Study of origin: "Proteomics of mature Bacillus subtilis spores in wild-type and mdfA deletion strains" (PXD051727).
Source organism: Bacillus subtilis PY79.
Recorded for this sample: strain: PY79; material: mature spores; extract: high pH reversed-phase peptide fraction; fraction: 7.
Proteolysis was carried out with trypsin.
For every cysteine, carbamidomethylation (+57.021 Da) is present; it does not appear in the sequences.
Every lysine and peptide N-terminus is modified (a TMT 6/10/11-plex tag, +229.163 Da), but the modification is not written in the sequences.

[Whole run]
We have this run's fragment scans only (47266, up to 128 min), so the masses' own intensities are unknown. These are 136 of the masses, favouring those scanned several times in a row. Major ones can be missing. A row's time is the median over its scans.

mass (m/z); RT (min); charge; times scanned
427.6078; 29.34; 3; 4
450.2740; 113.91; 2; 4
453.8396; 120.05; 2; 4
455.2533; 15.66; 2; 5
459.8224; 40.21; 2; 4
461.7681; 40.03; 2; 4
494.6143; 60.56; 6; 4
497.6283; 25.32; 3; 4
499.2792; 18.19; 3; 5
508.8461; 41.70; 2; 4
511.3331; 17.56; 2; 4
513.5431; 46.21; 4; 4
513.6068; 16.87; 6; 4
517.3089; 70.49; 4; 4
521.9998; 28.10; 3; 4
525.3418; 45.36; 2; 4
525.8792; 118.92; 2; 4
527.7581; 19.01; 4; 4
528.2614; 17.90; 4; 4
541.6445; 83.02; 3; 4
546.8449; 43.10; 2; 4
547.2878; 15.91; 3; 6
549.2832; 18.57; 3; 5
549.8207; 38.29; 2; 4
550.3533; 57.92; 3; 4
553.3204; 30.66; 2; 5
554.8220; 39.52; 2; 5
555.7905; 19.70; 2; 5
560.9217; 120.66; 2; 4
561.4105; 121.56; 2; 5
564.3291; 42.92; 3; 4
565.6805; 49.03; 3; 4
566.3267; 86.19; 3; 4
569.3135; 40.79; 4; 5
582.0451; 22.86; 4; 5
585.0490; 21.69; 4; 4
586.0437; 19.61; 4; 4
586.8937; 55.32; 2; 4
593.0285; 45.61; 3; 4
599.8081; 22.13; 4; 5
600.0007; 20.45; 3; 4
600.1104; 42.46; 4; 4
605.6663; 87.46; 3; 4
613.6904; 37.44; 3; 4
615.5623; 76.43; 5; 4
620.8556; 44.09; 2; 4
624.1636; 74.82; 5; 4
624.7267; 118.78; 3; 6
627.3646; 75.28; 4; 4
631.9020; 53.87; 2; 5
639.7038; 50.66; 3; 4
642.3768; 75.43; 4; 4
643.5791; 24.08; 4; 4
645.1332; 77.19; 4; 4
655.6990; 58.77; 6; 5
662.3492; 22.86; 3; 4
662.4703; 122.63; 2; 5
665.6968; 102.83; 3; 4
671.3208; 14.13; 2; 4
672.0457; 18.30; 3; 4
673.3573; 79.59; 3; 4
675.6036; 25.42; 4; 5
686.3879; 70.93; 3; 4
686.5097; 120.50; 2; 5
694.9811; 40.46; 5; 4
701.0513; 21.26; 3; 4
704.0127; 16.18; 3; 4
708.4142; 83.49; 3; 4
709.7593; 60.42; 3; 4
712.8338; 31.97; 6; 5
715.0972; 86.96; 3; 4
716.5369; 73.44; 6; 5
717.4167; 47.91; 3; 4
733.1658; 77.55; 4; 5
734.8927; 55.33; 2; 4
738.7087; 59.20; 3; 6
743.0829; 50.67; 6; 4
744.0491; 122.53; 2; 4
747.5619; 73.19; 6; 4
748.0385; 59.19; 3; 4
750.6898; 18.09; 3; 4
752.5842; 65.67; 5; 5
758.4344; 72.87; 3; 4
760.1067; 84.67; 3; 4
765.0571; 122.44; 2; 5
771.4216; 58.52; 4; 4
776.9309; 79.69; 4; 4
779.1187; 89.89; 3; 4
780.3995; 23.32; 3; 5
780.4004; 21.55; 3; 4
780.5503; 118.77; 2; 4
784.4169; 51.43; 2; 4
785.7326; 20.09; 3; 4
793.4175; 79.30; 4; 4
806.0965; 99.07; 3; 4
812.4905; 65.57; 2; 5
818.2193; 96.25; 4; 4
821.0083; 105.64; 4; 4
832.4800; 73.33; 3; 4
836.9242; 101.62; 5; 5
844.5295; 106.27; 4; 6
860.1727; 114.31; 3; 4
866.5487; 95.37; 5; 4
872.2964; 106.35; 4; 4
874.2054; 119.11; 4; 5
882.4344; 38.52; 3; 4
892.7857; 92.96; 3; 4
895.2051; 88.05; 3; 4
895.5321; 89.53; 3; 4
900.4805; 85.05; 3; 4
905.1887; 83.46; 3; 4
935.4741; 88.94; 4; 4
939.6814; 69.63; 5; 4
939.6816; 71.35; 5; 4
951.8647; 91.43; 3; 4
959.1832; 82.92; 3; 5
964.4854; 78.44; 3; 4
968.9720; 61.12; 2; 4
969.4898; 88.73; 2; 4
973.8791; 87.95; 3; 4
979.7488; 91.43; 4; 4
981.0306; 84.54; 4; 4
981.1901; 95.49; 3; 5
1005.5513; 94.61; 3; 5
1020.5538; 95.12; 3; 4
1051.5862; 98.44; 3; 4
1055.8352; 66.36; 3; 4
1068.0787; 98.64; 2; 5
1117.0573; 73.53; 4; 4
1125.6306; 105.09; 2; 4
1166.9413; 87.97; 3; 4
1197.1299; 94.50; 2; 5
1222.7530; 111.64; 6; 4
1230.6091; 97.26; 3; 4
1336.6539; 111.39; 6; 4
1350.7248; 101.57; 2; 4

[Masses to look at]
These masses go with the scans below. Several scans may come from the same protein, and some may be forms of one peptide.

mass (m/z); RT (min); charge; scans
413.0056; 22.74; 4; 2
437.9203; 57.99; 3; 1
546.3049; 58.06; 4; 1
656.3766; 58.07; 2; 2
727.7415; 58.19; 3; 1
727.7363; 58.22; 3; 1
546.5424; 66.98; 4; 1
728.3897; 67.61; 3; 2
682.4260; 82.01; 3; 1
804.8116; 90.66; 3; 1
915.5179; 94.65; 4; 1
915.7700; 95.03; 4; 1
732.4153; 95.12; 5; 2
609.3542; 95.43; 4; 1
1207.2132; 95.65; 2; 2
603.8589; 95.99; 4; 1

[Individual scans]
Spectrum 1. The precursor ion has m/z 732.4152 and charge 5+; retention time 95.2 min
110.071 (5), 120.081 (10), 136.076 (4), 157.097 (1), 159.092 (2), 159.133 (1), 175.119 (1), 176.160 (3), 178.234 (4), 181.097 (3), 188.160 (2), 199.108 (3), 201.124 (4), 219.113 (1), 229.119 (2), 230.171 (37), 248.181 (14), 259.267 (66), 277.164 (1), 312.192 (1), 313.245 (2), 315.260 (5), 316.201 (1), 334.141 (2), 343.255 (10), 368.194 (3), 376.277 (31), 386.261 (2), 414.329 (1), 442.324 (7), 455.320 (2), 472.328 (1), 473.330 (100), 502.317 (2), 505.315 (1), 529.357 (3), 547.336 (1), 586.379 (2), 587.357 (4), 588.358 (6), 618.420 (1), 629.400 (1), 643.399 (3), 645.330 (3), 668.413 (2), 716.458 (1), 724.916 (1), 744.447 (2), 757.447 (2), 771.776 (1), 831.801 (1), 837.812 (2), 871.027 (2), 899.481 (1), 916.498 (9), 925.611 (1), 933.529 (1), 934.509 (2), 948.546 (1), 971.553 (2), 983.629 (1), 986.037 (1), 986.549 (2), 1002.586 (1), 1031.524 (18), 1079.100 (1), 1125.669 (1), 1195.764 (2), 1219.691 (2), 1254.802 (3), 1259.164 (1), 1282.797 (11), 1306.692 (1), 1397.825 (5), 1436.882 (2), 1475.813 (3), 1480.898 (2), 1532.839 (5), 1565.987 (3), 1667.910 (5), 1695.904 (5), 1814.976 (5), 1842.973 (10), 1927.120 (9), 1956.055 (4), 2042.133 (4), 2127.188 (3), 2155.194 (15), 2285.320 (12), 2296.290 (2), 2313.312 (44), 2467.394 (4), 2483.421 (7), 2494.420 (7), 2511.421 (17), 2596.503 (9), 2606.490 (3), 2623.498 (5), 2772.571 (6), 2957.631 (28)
Fragment ions: 376.277 = y1 +K | 473.330 = y2 +P | 588.358 = y3 +D | 343.255 = b1 +L | 442.324 = b2 +V | 529.357 = b3 +S | 586.379 = b4 +G | 643.399 = b5 +G | 744.447 = b6 +T | 916.498 = b8 +GD | 1031.524 = b9 +D | 1475.813 = b11 +SK | 1532.839 = b12 +G | 1695.904 = b13 +Y | 1842.973 = b14 +F | 1956.055 = b15 +I | 2313.312 = b16 +K | 771.776 = b16+++ | 2511.421 = b18 +PT | 837.812 = b18+++ | 2957.631 = b22 | 986.549 = b22+++ | 455.320 = y2-H2O | 2296.290 = b16-NH3 | 2606.490 = b19-H2O | 315.260 = a1 | 414.329 = a2 | 1667.910 = a13 | 1814.976 = a14 | 2285.320 = a16 | 2483.421 = a18 | 181.097 = int. PT-H2O | 199.108 = int. PT | 201.124 = int. DL-CO | 219.113 = int. FA | 229.119 = int. DL | 312.192 = int. PTI | 334.141 = int. FAD | 502.317 = int. SKG | 618.420 = int. FIK | 645.330 = int. PTIFAD | 120.081 = imm. F | 136.076 = imm. Y | 230.171 = intact tag
Leading candidate: LVSGGTGDDSKGYFIKPTIFADLDPK - 0.99
From: 1-pyrroline-5-carboxylate dehydrogenase 2 (putC, P94391)

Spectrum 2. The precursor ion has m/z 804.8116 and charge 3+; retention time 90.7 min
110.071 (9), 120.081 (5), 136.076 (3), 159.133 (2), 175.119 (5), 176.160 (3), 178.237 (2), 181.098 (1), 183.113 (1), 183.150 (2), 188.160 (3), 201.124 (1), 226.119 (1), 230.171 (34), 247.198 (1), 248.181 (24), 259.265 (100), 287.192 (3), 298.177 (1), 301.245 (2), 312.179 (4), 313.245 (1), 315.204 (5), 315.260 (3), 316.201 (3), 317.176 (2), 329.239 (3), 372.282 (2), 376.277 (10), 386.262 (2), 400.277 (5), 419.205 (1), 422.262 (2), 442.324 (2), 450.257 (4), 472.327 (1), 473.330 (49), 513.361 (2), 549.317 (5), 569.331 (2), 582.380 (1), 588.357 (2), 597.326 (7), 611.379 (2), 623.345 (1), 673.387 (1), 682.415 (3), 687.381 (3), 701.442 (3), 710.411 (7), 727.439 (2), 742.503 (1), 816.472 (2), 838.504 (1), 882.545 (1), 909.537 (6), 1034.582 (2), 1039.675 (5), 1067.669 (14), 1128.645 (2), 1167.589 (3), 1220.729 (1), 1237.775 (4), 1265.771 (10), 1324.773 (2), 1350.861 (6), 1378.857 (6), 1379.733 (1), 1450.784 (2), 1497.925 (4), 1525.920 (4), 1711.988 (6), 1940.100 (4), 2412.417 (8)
Against scan 1, this peptide measures about 1245.63 Da lighter. Shared peaks include that scan's y1, y2 and y3. Shifted by that mass: that scan's b16 to 1067.669 (b5 here), b18 to 1265.771 (b7 here), b22 to 1711.988 (b11 here).
Fragment ions: 376.277 = y1 +K | 473.330 = y2 +P | 588.357 = y3 +D | 701.442 = y4 +L | 816.472 = y5 +D | 1034.582 = y7 +FA | 673.387 = y10++ +PTI | 287.192 = b1 +G | 450.257 = b2 +Y | 597.326 = b3 +F | 710.411 = b4 +I | 1067.669 = b5 +K | 1265.771 = b7 +PT | 1378.857 = b8 +I | 1525.920 = b9 +F | 1711.988 = b11 +AD | 1940.100 = b13 +LD | 422.262 = a2 | 569.331 = a3 | 682.415 = a4 | 1039.675 = a5 | 1237.775 = a7 | 1350.861 = a8 | 1497.925 = a9 | 2412.417 = prec | 120.081 = imm. F | 136.076 = imm. Y | 230.171 = intact tag
Leading candidate: GYFIKPTIFADLDPK - 0.99
From: 1-pyrroline-5-carboxylate dehydrogenase 2 (putC, P94391)

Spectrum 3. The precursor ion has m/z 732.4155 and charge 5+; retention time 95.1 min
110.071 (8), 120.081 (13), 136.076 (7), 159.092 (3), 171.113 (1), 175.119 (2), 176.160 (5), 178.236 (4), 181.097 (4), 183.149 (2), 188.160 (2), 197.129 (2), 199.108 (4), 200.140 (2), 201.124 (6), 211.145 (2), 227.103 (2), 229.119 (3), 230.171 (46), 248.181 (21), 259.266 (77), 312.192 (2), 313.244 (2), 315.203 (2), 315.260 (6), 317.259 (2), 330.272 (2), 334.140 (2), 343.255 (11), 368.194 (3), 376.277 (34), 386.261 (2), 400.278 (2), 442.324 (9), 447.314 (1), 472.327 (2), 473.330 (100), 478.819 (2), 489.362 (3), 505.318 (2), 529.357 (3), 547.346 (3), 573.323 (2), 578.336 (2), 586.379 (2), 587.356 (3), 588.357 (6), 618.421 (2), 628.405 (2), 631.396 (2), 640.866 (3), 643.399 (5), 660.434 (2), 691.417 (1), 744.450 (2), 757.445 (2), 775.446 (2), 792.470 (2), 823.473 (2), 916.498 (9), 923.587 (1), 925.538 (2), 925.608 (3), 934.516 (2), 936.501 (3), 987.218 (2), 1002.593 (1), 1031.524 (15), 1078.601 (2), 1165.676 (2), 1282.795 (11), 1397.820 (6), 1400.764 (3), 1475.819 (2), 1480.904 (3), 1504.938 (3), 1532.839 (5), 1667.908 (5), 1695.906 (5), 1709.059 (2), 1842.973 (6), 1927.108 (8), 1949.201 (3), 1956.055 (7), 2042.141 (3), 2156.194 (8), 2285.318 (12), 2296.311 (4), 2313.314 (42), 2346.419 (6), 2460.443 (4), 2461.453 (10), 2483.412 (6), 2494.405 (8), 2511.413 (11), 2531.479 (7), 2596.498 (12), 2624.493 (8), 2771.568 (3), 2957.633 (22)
Same precursor as scan 1 and at about the same time. Recurring here: that scan's b14, b15, b16, b18, b22, y1, y2 and y3.
Fragment ions: 376.277 = y1 +K | 473.330 = y2 +P | 588.357 = y3 +D | 343.255 = b1 +L | 442.324 = b2 +V | 529.357 = b3 +S | 586.379 = b4 +G | 643.399 = b5 +G | 744.450 = b6 +T | 916.498 = b8 +GD | 1031.524 = b9 +D | 1475.819 = b11 +SK | 1532.839 = b12 +G | 1695.906 = b13 +Y | 1842.973 = b14 +F | 1956.055 = b15 +I | 2313.314 = b16 +K | 2511.413 = b18 +PT | 2624.493 = b19 +I | 2771.568 = b20 +F | 2957.633 = b22 +AD | 2494.405 = b18-NH3 | 315.260 = a1 | 1667.908 = a13 | 2285.318 = a16 | 2483.412 = a18 | 2596.498 = a19 | 171.113 = int. PT-CO | 181.097 = int. PT-H2O | 199.108 = int. PT | 201.124 = int. DL-CO | 229.119 = int. DL | 312.192 = int. PTI | 334.140 = int. FAD | 618.421 = int. FIK | 120.081 = imm. F | 136.076 = imm. Y | 230.171 = intact tag
Leading candidate: LVSGGTGDDSKGYFIKPTIFADLDPK - 0.99
From: 1-pyrroline-5-carboxylate dehydrogenase 2 (putC, P94391)

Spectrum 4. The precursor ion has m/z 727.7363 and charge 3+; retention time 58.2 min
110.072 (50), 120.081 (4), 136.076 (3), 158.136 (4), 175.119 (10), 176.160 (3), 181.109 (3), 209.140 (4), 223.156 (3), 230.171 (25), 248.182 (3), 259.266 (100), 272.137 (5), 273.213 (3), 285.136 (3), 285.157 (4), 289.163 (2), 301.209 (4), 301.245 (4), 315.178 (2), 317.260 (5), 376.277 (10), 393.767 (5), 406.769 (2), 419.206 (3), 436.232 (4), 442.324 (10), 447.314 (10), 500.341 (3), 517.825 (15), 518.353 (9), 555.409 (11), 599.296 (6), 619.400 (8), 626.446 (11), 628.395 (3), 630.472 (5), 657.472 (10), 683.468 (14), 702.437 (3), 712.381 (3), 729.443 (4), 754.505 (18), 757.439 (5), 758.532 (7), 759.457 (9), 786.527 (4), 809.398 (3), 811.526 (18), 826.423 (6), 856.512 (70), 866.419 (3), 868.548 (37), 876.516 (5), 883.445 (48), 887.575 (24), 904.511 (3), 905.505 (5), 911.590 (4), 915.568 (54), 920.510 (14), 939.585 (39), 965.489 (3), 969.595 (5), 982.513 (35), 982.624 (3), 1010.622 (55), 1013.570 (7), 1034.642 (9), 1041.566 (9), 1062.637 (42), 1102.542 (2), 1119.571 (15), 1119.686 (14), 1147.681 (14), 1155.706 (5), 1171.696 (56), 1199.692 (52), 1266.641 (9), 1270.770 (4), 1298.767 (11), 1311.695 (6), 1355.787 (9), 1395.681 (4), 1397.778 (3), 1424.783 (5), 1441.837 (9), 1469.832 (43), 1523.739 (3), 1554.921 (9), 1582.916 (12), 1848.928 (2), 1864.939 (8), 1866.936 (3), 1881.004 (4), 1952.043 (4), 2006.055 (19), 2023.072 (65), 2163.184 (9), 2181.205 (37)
Fragment ions: 175.119 = y1 +R | 289.163 = y2 +N | 436.232 = y3 +F | 599.296 = y4 +Y | 712.381 = y5 +L | 826.423 = y6 +N | 883.445 = y7 +G | 982.513 = y8 +V | 1119.571 = y9 +H | 1266.641 = y10 +F | 1395.681 = y11 +E | 1523.739 = y12 +Q | 1881.004 = y13 +K | 301.209 = b1 +A | 786.527 = b3 +KQ | 393.767 = b3++ | 915.568 = b4 +E | 1062.637 = b5 +F | 1199.692 = b6 +H | 1298.767 = b7 +V | 1355.787 = b8 +G | 1469.832 = b9 +N | 1582.916 = b10 +L | 272.137 = y2-NH3 | 419.206 = y3-NH3 | 809.398 = y6-NH3 | 866.419 = y7-NH3 | 965.489 = y8-NH3 | 1102.542 = y9-NH3 | 273.213 = a1 | 630.472 = a2 | 758.532 = a3 | 887.575 = a4 | 1034.642 = a5 | 1171.696 = a6 | 1270.770 = a7 | 1441.837 = a9 | 1554.921 = a10 | 2181.205 = prec | 285.157 = int. GNL | 110.072 = imm. H | 120.081 = imm. F | 136.076 = imm. Y | 230.171 = intact tag
Leading candidate: AKQEFHVGNLYFNR - 0.99
From: 1-pyrroline-5-carboxylate dehydrogenase 2 (putC, P94391)
Apparently also in the isolation window: VIIAGAGGAAHLPGM(ox)TAAK (3+), giving 376.277 = y1 | 442.324 = b2 | 447.314 = y2 | 518.353 = y3 | 555.409 = b3 | 619.400 = y4 | 626.446 = b4 | 683.468 = b5 | 754.505 = b6 | 811.526 = b7 | 868.548 = b8 | 920.510 = y7 | 939.585 = b9 | 1010.622 = b10 | 1147.681 = b11

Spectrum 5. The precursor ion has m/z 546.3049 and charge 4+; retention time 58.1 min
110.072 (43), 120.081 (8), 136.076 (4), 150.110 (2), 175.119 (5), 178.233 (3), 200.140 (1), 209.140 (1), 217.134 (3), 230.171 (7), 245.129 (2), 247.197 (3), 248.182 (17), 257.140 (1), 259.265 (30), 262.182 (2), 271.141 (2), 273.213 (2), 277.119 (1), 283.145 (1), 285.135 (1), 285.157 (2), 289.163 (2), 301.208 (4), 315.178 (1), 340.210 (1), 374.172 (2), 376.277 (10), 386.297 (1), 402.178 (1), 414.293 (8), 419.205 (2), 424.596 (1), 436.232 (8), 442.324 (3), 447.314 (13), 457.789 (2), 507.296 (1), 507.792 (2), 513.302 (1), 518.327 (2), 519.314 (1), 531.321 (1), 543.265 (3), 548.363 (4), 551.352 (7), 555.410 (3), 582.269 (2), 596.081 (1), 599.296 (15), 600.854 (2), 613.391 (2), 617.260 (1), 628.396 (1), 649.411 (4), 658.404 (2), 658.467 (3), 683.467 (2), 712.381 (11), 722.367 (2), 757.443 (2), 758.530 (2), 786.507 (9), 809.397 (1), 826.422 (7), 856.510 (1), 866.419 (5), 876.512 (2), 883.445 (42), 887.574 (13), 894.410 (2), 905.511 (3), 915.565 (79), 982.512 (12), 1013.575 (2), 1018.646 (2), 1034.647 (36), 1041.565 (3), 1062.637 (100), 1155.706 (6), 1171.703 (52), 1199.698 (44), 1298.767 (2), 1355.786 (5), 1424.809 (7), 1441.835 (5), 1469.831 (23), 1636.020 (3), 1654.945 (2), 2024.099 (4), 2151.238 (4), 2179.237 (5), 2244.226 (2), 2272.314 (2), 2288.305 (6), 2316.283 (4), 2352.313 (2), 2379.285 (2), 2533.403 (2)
Fragment ions: 175.119 = y1 +R | 289.163 = y2 +N | 436.232 = y3 +F | 599.296 = y4 +Y | 712.381 = y5 +L | 826.422 = y6 +N | 883.445 = y7 +G | 982.512 = y8 +V | 301.208 = b1 +A | 658.467 = b2 +K | 915.565 = b4 +QE | 1062.637 = b5 +F | 1199.698 = b6 +H | 1298.767 = b7 +V | 1355.786 = b8 +G | 1469.831 = b9 +N | 419.205 = y3-NH3 | 582.269 = y4-NH3 | 809.397 = y6-NH3 | 866.419 = y7-NH3 | 273.213 = a1 | 758.530 = a3 | 887.574 = a4 | 1034.647 = a5 | 1171.703 = a6 | 1441.835 = a9 | 257.140 = int. FH-CO | 271.141 = int. VGN | 277.119 = int. EF | 285.135 = int. FH | 285.157 = int. GNL | 110.072 = imm. H | 120.081 = imm. F | 136.076 = imm. Y | 230.171 = intact tag
Leading candidate: AKQEFHVGNLYFNR via the M+1 peak - 0.99
From: 1-pyrroline-5-carboxylate dehydrogenase 2 (putC, P94391)

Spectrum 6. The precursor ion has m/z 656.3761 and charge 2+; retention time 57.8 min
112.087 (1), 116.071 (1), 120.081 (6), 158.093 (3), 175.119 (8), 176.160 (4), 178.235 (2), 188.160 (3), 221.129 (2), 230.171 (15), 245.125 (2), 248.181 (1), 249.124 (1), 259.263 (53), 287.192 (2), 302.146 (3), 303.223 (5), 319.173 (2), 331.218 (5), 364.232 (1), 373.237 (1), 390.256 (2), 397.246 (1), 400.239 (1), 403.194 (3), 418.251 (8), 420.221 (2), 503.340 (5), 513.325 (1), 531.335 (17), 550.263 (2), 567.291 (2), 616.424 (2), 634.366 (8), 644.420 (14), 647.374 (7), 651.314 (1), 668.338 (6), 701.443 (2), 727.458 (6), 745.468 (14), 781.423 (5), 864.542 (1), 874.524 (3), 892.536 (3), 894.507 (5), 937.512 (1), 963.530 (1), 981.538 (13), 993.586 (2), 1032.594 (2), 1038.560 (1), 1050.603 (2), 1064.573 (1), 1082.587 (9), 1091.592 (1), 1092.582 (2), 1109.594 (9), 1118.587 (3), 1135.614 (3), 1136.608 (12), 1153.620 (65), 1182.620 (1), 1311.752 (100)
Fragment ions: 175.119 = y1 +R | 319.173 = y3 +GS | 420.221 = y4 +T | 567.291 = y5 +F | 668.338 = y6 +T | 781.423 = y7 +I | 894.507 = y8 +L | 981.538 = y9 +S | 331.218 = b1 +T | 418.251 = b2 +S | 531.335 = b3 +L | 644.420 = b4 +I | 745.468 = b5 +T | 892.536 = b6 +F | 993.586 = b7 +T | 1050.603 = b8 +G | 158.093 = y1-NH3 | 245.125 = y2-NH3 | 302.146 = y3-NH3 | 403.194 = y4-NH3 | 550.263 = y5-NH3 | 651.314 = y6-NH3 | 963.530 = y9-H2O | 400.239 = b2-H2O | 513.325 = b3-H2O | 727.458 = b5-H2O | 874.524 = b6-H2O | 1032.594 = b8-H2O | 303.223 = a1 | 390.256 = a2 | 503.340 = a3 | 616.424 = a4 | 864.542 = a6 | 647.374 = prec-H2O++ | 1311.752 = prec | 112.087 = imm. R-NH3 | 120.081 = imm. F | 230.171 = intact tag
Leading candidate: TSLITFTGSR - 0.99
From: 1-pyrroline-5-carboxylate dehydrogenase 2 (putC, P94391)

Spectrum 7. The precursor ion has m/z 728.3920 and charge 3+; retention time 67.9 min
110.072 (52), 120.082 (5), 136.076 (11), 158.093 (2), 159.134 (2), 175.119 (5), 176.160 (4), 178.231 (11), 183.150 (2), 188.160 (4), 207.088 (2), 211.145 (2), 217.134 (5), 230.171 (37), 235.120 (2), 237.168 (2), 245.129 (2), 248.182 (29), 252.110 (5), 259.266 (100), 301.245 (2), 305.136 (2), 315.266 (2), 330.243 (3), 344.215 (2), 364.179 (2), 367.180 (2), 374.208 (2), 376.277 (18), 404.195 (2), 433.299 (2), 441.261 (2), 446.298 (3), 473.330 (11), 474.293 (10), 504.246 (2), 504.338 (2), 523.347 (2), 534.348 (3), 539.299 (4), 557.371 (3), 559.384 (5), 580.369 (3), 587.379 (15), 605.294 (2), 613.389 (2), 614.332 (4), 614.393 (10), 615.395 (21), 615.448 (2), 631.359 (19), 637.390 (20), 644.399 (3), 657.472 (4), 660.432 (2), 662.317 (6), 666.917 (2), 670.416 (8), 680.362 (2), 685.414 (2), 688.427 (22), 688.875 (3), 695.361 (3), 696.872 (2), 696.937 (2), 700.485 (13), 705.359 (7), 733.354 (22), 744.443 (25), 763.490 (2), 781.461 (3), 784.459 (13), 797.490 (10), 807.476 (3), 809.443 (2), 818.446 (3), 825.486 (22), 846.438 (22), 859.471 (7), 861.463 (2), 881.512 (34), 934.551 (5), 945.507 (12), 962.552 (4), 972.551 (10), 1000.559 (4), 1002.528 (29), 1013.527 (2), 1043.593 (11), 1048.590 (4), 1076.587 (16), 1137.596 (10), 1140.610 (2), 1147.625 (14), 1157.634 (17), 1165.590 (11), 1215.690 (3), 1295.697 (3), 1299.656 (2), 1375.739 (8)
Fragment ions: 376.277 = y1 +K | 523.347 = y2 +F | 580.369 = y3 +G | 637.390 = y4 +G | 784.459 = y5 +F | 881.512 = y6 +P | 441.261 = y6++ | 344.215 = b1 +N | 504.246 = b2 +C | 605.294 = b3 +T | 662.317 = b4 +G | 733.354 = b5 +A | 846.438 = b6 +I | 945.507 = b7 +V | 1002.528 = b8 +G | 1165.590 = b9 +Y | 705.359 = a5 | 818.446 = a6 | 1137.596 = a9 | 110.072 = imm. H | 120.082 = imm. F | 136.076 = imm. Y | 230.171 = intact tag
Leading candidate: NCTGAIVGYHPFGGFK - 0.90
From: 1-pyrroline-5-carboxylate dehydrogenase 2 (putC, P94391)

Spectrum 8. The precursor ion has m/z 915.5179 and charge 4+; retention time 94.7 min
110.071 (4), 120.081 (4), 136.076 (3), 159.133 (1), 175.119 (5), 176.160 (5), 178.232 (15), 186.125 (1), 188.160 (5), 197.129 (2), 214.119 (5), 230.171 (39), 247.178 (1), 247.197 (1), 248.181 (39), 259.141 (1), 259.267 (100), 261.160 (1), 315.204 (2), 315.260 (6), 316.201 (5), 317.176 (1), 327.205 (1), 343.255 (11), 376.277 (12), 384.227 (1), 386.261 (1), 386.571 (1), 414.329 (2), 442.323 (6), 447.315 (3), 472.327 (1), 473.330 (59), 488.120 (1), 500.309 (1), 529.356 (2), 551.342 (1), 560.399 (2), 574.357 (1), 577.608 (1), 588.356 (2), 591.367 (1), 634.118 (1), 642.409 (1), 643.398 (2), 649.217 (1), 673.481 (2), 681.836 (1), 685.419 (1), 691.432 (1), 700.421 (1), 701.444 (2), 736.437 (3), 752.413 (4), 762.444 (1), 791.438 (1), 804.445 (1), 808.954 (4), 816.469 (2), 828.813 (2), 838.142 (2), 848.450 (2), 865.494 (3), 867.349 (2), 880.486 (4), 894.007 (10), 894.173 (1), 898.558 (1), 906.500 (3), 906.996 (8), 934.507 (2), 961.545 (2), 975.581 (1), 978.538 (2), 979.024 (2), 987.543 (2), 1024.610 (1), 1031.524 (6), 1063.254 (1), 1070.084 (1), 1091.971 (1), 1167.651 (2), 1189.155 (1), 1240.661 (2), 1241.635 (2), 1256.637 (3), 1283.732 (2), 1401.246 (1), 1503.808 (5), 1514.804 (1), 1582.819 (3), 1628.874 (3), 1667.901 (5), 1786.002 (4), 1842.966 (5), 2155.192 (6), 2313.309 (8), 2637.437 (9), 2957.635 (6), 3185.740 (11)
Fragment ions: 376.277 = y1 +K | 473.330 = y2 +P | 588.356 = y3 +D | 701.444 = y4 +L | 816.469 = y5 +D | 343.255 = b1 +L | 442.323 = b2 +V | 529.356 = b3 +S | 643.398 = b5 +GG | 1031.524 = b9 | 848.450 = b13++ | 1842.966 = b14 +F | 978.538 = b15++ +I | 2313.309 = b16 +K | 2957.635 = b22 | 3185.740 = b24 +LD | 315.260 = a1 | 414.329 = a2 | 120.081 = imm. F | 136.076 = imm. Y | 230.171 = intact tag
Leading candidate: LVSGGTGDDSKGYFIKPTIFADLDPK via the M+1 peak - 0.98
From: 1-pyrroline-5-carboxylate dehydrogenase 2 (putC, P94391)

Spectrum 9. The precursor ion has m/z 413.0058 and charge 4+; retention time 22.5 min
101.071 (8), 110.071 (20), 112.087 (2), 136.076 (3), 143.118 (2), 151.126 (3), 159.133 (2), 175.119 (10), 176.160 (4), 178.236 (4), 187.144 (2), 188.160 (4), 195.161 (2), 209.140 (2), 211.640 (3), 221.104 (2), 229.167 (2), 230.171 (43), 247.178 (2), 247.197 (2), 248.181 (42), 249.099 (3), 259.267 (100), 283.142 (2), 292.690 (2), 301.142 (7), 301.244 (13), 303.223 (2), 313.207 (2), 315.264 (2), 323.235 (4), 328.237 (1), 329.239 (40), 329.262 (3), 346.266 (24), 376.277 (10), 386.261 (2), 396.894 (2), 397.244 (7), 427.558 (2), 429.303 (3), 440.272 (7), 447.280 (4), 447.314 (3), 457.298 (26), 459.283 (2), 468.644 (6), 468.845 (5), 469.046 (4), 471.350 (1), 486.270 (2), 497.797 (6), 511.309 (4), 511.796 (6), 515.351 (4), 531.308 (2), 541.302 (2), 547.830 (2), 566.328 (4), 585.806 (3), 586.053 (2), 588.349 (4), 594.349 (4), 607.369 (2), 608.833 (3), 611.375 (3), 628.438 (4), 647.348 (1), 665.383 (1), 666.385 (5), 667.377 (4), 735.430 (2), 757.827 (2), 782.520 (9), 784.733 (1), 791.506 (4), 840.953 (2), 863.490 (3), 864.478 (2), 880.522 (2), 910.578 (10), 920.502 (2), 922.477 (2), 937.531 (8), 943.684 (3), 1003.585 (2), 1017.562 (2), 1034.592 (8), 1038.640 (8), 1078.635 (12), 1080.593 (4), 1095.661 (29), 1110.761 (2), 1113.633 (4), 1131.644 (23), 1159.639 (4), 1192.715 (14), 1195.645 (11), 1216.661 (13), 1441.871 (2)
Fragment ions: 175.119 = y1 +R | 323.235 = y3++ +LK | 782.520 = y4 +H | 910.578 = y5 +Q | 1038.640 = y6 +Q | 1095.661 = y7 +G | 1192.715 = y8 +P | 329.239 = b1 +V | 457.298 = b2 +Q | 611.375 = b4 +PG | 515.351 = y2-NH3 | 628.438 = y3-NH3 | 447.280 = y5-NH3++ | 511.309 = y6-NH3++ | 1078.635 = y7-NH3 | 588.349 = y8-NH3++ | 440.272 = b2-NH3 | 594.349 = b4-NH3 | 301.244 = a1 | 429.303 = a2 | 283.142 = int. QPG | 101.071 = imm. Q | 110.071 = imm. H | 112.087 = imm. R-NH3 | 230.171 = intact tag
Leading candidate: VQPGQQHLKR - 0.99
From: 1-pyrroline-5-carboxylate dehydrogenase 2 (putC, P94391)

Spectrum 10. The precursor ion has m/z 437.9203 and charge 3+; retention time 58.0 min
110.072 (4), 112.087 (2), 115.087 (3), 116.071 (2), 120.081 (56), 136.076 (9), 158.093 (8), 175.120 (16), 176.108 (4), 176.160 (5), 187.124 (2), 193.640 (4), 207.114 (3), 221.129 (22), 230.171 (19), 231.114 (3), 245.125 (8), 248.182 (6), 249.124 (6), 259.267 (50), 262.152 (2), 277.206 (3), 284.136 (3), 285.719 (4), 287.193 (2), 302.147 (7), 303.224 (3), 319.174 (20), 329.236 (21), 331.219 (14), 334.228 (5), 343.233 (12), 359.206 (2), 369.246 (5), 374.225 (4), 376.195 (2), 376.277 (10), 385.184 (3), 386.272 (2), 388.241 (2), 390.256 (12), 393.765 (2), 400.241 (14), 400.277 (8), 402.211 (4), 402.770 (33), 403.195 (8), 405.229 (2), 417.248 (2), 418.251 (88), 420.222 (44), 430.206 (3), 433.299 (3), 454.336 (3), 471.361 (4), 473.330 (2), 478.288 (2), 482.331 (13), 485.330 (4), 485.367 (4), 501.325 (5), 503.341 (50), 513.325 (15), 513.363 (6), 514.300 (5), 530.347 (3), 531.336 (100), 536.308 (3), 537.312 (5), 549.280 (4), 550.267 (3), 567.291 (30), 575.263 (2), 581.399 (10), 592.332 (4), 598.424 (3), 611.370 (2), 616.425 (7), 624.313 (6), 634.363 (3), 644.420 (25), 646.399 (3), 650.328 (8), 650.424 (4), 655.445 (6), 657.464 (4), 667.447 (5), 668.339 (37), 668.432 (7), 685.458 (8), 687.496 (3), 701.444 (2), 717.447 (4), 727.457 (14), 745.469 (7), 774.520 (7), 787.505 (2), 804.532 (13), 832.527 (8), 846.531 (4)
Same neutral mass as scan 6, in a different charge state and at about the same time. Shared peaks include that scan's b3, b4, b5, y1, y3, y4, y5 and y6.
Fragment ions: 175.120 = y1 +R | 262.152 = y2 +S | 319.174 = y3 +G | 420.222 = y4 +T | 567.291 = y5 +F | 668.339 = y6 +T | 331.219 = b1 +T | 418.251 = b2 +S | 531.336 = b3 +L | 644.420 = b4 +I | 745.469 = b5 +T | 158.093 = y1-NH3 | 245.125 = y2-NH3 | 302.147 = y3-NH3 | 402.211 = y4-H2O | 403.195 = y4-NH3 | 549.280 = y5-H2O | 550.267 = y5-NH3 | 650.328 = y6-H2O | 400.241 = b2-H2O | 513.325 = b3-H2O | 727.457 = b5-H2O | 303.224 = a1 | 390.256 = a2 | 503.341 = a3 | 616.425 = a4 | 221.129 = int. TF-CO | 231.114 = int. TF-H2O | 249.124 = int. TF | 112.087 = imm. R-NH3 | 120.081 = imm. F | 230.171 = intact tag
Leading candidate: TSLITFTGSR - 0.99
From: 1-pyrroline-5-carboxylate dehydrogenase 2 (putC, P94391)

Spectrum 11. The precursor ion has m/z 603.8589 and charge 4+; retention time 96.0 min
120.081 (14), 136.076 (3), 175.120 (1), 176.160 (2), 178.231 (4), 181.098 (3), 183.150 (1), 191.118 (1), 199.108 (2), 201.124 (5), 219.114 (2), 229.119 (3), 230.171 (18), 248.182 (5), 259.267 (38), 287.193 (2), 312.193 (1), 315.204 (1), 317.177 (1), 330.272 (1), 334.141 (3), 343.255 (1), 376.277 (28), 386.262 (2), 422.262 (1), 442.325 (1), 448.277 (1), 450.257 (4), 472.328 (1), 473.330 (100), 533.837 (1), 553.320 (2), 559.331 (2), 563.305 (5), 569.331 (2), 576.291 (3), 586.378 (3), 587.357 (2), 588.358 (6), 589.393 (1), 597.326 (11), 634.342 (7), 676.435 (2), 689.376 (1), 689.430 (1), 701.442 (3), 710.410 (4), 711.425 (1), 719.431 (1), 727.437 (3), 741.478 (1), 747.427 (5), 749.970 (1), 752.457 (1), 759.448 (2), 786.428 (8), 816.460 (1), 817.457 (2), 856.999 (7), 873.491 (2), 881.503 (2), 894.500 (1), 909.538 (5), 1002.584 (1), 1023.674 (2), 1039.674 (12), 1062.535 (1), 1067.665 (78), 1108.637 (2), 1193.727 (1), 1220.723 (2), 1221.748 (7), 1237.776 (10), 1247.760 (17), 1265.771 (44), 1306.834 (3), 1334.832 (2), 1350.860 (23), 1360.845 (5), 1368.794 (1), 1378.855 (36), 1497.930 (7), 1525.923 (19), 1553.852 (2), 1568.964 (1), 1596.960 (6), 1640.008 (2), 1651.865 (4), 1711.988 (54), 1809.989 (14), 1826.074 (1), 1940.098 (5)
Same neutral mass as scan 2, in a different charge state, but 5 min later. Recurring here: scan 2's b8, b9, b11, b13, y1, y2, y3 and y4.
Fragment ions: 376.277 = y1 +K | 473.330 = y2 +P | 588.358 = y3 +D | 701.442 = y4 +L | 287.193 = b1 +G | 450.257 = b2 +Y | 597.326 = b3 +F | 710.410 = b4 +I | 1067.665 = b5 +K | 1265.771 = b7 +PT | 1378.855 = b8 +I | 1525.923 = b9 +F | 1596.960 = b10 +A | 1711.988 = b11 +D | 1940.098 = b13 +LD | 1247.760 = b7-H2O | 1360.845 = b8-H2O | 422.262 = a2 | 569.331 = a3 | 1039.674 = a5 | 1237.776 = a7 | 1350.860 = a8 | 1497.930 = a9 | 1568.964 = a10 | 181.098 = int. PT-H2O | 191.118 = int. FA-CO | 199.108 = int. PT | 201.124 = int. DL-CO | 219.114 = int. FA | 229.119 = int. DL | 312.193 = int. PTI | 334.141 = int. FAD | 120.081 = imm. F | 136.076 = imm. Y | 230.171 = intact tag
Leading candidate: GYFIKPTIFADLDPK - 0.99
From: 1-pyrroline-5-carboxylate dehydrogenase 2 (putC, P94391)

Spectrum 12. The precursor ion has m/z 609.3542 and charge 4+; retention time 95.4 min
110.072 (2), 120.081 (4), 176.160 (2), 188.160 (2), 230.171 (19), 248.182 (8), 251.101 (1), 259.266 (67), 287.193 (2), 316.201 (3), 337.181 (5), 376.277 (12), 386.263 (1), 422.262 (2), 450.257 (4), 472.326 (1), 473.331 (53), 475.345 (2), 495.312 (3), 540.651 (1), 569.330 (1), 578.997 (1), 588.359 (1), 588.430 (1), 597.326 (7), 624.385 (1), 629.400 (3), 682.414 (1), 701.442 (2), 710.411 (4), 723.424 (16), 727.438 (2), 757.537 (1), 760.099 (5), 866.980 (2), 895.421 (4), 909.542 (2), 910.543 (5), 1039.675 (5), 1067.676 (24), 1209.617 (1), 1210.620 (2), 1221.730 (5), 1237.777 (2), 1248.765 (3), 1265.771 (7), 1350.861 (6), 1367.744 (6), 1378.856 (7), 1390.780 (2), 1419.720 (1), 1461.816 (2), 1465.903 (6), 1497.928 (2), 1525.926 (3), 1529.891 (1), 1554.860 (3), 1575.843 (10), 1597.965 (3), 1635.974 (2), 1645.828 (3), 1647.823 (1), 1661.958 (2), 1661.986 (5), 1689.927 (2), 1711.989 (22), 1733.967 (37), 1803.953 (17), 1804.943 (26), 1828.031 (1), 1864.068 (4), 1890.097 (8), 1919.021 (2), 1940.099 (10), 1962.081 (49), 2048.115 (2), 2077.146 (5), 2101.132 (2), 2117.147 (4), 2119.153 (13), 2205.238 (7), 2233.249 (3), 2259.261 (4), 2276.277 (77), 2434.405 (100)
Against scan 2, the neutral mass is about 21.97 Da heavier. Shared peaks include that scan's b5, b7, b8, b9, y1, y2, y3 and y4. Shifted by that mass: that scan's b11 to 1733.967, b13 to 1962.081.
Fragment ions: 376.277 = y1 +K | 473.331 = y2 +P | 588.359 = y3 +D | 701.442 = y4 +L | 1367.744 = y10 | 287.193 = b1 +G | 450.257 = b2 +Y | 597.326 = b3 +F | 710.411 = b4 +I | 1067.676 = b5 +K | 1265.771 = b7 +PT | 1378.856 = b8 +I | 1525.926 = b9 +F | 1733.967 = b11 +AD(na) | 1962.081 = b13 +LD | 910.543 = y12-H2O++ | 624.385 = b7-H2O++ | 422.262 = a2 | 569.330 = a3 | 682.414 = a4 | 1039.675 = a5 | 1237.777 = a7 | 1350.861 = a8 | 1497.928 = a9 | 2434.405 = prec | 120.081 = imm. F | 230.171 = intact tag
Leading candidate: GYFIKPTIFADLDPK + a sodium ion in place of a proton (+21.982 Da) (site open) - 0.90
From: 1-pyrroline-5-carboxylate dehydrogenase 2 (putC, P94391)

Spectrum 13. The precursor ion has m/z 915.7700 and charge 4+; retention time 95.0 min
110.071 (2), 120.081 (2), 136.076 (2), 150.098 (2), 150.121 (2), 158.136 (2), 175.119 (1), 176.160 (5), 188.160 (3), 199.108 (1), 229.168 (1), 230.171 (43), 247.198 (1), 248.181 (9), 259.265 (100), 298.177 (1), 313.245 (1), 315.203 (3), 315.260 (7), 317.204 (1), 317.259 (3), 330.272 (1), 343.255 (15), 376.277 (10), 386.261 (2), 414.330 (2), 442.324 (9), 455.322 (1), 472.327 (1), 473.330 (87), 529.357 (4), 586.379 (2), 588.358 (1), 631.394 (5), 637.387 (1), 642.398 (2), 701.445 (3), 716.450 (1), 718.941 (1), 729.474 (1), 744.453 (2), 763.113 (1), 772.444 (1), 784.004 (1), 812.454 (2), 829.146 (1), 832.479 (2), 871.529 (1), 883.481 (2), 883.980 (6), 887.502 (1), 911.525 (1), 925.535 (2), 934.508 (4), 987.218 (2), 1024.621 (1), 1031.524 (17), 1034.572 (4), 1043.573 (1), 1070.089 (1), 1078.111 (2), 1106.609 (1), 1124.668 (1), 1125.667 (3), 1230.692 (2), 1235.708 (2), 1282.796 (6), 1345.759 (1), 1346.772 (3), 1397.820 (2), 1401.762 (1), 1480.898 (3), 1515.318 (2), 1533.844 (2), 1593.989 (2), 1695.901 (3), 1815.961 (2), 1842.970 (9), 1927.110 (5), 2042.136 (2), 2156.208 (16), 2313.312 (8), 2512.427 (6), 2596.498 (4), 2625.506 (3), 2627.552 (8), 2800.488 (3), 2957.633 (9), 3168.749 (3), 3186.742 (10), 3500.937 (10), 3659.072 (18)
Fragment ions: 376.277 = y1 +K | 473.330 = y2 +P | 588.358 = y3 +D | 701.445 = y4 +L | 887.502 = y6 +AD | 1034.572 = y7 +F | 1345.759 = y10 +PTI | 2627.552 = y17 | 343.255 = b1 +L | 442.324 = b2 +V | 529.357 = b3 +S | 586.379 = b4 +G | 744.453 = b6 +GT | 1031.524 = b9 +GDD | 1695.901 = b13 | 1842.970 = b14 +F | 2313.312 = b16 +IK | 2957.633 = b22 | 455.322 = y2-H2O | 1230.692 = y9-H2O | 315.260 = a1 | 414.330 = a2 | 716.450 = a6 | 120.081 = imm. F | 136.076 = imm. Y | 230.171 = intact tag | 1346.772 = y10 iso1
Leading candidate: LVSGGTGDDSKGYFIKPTIFADLDPK via the M+2 peak - 0.99
From: 1-pyrroline-5-carboxylate dehydrogenase 2 (putC, P94391)

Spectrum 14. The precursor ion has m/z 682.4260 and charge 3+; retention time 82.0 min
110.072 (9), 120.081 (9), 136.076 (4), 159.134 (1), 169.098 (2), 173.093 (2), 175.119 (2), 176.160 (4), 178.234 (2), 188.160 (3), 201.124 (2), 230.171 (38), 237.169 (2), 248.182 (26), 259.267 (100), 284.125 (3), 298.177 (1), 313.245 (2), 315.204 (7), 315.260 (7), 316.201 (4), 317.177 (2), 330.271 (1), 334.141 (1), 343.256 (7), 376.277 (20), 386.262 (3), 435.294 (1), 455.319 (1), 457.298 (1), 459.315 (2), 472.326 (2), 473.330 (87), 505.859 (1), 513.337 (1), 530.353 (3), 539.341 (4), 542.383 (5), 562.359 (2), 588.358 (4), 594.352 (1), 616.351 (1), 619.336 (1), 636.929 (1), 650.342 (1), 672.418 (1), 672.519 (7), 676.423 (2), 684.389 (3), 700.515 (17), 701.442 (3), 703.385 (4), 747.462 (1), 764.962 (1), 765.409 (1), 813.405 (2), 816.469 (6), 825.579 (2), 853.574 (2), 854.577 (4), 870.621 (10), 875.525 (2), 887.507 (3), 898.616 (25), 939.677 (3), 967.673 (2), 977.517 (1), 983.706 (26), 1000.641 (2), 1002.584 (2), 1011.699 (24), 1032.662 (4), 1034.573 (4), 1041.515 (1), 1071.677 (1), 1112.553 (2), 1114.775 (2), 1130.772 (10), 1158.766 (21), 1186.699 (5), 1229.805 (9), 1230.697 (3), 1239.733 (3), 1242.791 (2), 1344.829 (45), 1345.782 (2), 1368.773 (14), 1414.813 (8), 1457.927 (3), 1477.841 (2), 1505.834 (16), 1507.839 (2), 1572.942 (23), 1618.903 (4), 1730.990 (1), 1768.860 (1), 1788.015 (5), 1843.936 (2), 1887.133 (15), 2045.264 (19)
Compared with scan 11, the neutral mass is about 367.15 Da lighter. The peaks in common include scan 11's y1, y2, y3 and y4. Shifted by that mass: scan 11's b4 to 343.256 (b1 here), b5 to 700.515 (b2 here), b7 to 898.616 (b4 here), b8 to 1011.699 (b5 here), b9 to 1158.766 (b6 here).
Fragment ions: 376.277 = y1 +K | 473.330 = y2 +P | 237.169 = y2++ | 588.358 = y3 +D | 701.442 = y4 +L | 816.469 = y5 +D | 887.507 = y6 +A | 1034.573 = y7 +F | 343.256 = b1 +I | 700.515 = b2 +K | 898.616 = b4 +PT | 1011.699 = b5 +I | 1158.766 = b6 +F | 1229.805 = b7 +A | 1344.829 = b8 +D | 1457.927 = b9 +L | 1572.942 = b10 +D | 455.319 = y2-H2O | 1230.697 = y9-H2O | 315.260 = a1 | 672.519 = a2 | 870.621 = a4 | 983.706 = a5 | 1130.772 = a6 | 676.423 = prec-H2O+++ | 2045.264 = prec | 334.141 = int. FAD | 120.081 = imm. F | 230.171 = intact tag
Leading candidate: IKPTIFADLDPK - 0.99
From: 1-pyrroline-5-carboxylate dehydrogenase 2 (putC, P94391)

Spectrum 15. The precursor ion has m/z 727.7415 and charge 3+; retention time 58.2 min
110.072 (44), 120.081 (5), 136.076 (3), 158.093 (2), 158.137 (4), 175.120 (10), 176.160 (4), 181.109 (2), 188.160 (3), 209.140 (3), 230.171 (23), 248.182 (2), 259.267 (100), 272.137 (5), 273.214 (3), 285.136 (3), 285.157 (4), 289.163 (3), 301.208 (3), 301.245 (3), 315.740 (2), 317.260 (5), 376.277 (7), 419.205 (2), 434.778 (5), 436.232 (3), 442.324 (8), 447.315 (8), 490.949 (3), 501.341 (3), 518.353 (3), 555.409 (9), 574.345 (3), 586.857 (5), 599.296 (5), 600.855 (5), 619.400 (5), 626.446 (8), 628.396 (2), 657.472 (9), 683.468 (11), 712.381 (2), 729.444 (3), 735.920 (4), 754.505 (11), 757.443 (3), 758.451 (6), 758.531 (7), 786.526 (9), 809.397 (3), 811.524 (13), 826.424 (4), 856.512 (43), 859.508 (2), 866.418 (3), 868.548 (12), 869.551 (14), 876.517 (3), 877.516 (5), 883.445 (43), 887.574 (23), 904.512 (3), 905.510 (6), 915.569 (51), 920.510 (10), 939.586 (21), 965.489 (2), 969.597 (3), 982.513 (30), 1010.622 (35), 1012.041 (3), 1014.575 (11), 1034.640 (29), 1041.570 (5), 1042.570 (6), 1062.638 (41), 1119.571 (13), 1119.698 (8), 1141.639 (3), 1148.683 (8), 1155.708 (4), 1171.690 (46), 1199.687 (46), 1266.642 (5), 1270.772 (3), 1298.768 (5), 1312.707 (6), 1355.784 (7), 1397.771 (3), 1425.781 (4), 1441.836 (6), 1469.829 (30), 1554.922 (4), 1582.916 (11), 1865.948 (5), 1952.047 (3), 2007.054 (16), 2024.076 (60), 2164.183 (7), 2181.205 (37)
Same precursor as scan 4 and at about the same time. The peaks in common include scan 4's y3, y4, y5, y6, y7, y8, y9 and y10.
Fragment ions: 175.120 = y1 +R | 289.163 = y2 +N | 436.232 = y3 +F | 599.296 = y4 +Y | 712.381 = y5 +L | 826.424 = y6 +N | 883.445 = y7 +G | 982.513 = y8 +V | 1119.571 = y9 +H | 1266.642 = y10 +F | 301.208 = b1 +A | 786.526 = b3 +KQ | 915.569 = b4 +E | 1062.638 = b5 +F | 1199.687 = b6 +H | 1298.768 = b7 +V | 1355.784 = b8 +G | 1469.829 = b9 +N | 1582.916 = b10 +L | 158.093 = y1-NH3 | 272.137 = y2-NH3 | 419.205 = y3-NH3 | 809.397 = y6-NH3 | 866.418 = y7-NH3 | 965.489 = y8-NH3 | 273.214 = a1 | 758.531 = a3 | 887.574 = a4 | 1034.640 = a5 | 1270.772 = a7 | 1441.836 = a9 | 1554.922 = a10 | 2181.205 = prec | 285.157 = int. GNL | 110.072 = imm. H | 120.081 = imm. F | 136.076 = imm. Y | 230.171 = intact tag
Leading candidate: AKQEFHVGNLYFNR - 0.90
From: 1-pyrroline-5-carboxylate dehydrogenase 2 (putC, P94391)
Apparently also in the isolation window: VIIAGAGGAAHLPGM(ox)TAAK (3+), giving 376.277 = y1 | 442.324 = b2 | 447.315 = y2 | 518.353 = y3 | 555.409 = b3 | 619.400 = y4 | 626.446 = b4 | 683.468 = b5 | 754.505 = b6 | 811.524 = b7 | 868.548 = b8 | 920.510 = y7 | 939.586 = b9 | 1010.622 = b10

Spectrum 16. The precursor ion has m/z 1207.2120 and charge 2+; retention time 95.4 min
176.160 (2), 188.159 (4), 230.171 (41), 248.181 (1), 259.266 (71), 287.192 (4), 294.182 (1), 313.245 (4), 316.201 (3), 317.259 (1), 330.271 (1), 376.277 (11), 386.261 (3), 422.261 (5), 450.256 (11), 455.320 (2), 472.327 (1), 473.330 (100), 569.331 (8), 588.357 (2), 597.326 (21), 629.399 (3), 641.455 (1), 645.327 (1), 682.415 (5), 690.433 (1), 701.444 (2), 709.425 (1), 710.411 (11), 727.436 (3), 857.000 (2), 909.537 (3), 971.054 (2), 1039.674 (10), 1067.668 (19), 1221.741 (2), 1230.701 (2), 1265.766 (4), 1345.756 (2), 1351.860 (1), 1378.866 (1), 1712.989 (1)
Fragment ions: 376.277 = y1 +K | 473.330 = y2 +P | 588.357 = y3 +D | 701.444 = y4 +L | 1345.756 = y10 | 287.192 = b1 +G | 450.256 = b2 +Y | 597.326 = b3 +F | 710.411 = b4 +I | 1067.668 = b5 +K | 1265.766 = b7 +PT | 1378.866 = b8 +I | 455.320 = y2-H2O | 1230.701 = y9-H2O | 422.261 = a2 | 569.331 = a3 | 682.415 = a4 | 1039.674 = a5 | 645.327 = int. PTIFAD | 230.171 = intact tag
Leading candidate: GYFIKPTIFADLDPK via the M+1 peak - 0.99
From: 1-pyrroline-5-carboxylate dehydrogenase 2 (putC, P94391)

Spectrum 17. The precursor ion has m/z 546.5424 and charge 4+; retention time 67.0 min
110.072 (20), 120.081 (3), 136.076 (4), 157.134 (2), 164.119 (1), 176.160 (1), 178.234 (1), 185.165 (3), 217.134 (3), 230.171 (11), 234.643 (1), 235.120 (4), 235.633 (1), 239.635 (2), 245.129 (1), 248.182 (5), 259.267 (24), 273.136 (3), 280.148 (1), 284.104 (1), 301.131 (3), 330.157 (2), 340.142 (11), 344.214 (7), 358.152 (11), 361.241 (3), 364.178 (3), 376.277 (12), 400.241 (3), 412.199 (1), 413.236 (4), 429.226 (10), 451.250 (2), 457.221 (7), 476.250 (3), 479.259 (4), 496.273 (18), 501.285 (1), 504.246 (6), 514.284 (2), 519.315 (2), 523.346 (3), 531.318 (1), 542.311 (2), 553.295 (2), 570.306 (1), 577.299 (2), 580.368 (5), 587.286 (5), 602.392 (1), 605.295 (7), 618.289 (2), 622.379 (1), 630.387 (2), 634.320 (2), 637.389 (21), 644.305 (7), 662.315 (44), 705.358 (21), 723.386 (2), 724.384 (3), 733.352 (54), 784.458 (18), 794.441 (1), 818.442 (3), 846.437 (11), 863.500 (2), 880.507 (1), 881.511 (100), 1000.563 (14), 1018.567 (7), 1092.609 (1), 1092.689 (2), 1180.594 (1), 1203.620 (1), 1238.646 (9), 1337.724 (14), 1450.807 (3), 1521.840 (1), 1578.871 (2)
The same neutral mass as scan 7, in a different charge state. Recurring here: scan 7's b5, b6, y1, y2, y3, y4, y5 and y6.
Fragment ions: 376.277 = y1 +K | 523.346 = y2 +F | 580.368 = y3 +G | 637.389 = y4 +G | 784.458 = y5 +F | 881.511 = y6 +P | 1018.567 = y7 +H | 1238.646 = y9 +GY | 1337.724 = y10 +V | 1450.807 = y11 +I | 1521.840 = y12 +A | 1578.871 = y13 +G | 344.214 = b1 +N | 504.246 = b2 +C | 605.295 = b3 +T | 662.315 = b4 +G | 733.352 = b5 +A | 846.437 = b6 +I | 587.286 = b3-H2O | 644.305 = b4-H2O | 476.250 = a2 | 577.299 = a3 | 634.320 = a4 | 705.358 = a5 | 818.442 = a6 | 217.134 = int. PF-CO | 235.120 = int. HP | 245.129 = int. PF | 273.136 = int. YH-CO | 301.131 = int. YH | 358.152 = int. GYH | 457.221 = int. VGYH | 110.072 = imm. H | 120.081 = imm. F | 136.076 = imm. Y | 230.171 = intact tag
Leading candidate: NCTGAIVGYHPFGGFK - 0.99
From: 1-pyrroline-5-carboxylate dehydrogenase 2 (putC, P94391)

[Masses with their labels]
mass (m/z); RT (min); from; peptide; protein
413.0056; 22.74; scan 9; VQPGQQHLKR; putC
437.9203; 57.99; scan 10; TSLITFTGSR; putC
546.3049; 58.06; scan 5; AKQEFHVGNLYFNR via the M+1 peak; putC
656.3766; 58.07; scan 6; TSLITFTGSR; putC
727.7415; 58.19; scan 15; AKQEFHVGNLYFNR; putC
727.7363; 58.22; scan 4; AKQEFHVGNLYFNR; putC
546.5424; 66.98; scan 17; NCTGAIVGYHPFGGFK; putC
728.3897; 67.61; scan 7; NCTGAIVGYHPFGGFK; putC
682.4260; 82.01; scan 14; IKPTIFADLDPK; putC
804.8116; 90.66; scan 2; GYFIKPTIFADLDPK; putC
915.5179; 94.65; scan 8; LVSGGTGDDSKGYFIKPTIFADLDPK via the M+1 peak; putC
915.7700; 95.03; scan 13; LVSGGTGDDSKGYFIKPTIFADLDPK via the M+2 peak; putC
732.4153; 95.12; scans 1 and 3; LVSGGTGDDSKGYFIKPTIFADLDPK; putC
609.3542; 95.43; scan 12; GYFIKPTIFADLDPK and a sodium ion in place of a proton (+21.982 Da), position not fixed by the fragments; putC
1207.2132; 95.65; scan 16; GYFIKPTIFADLDPK via the M+1 peak; putC
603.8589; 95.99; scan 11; GYFIKPTIFADLDPK; putC

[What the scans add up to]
- Scans 1, 2, 3, 4, 5, 6, 7, 8, 9, 10, 11, 12, 13, 14, 15, 16 and 17: 7 peptides of 1-pyrroline-5-carboxylate dehydrogenase 2 (putC, P94391). These scans cover residues 251-260, 273-282, 384-409 and 459-488 of its 515 residues.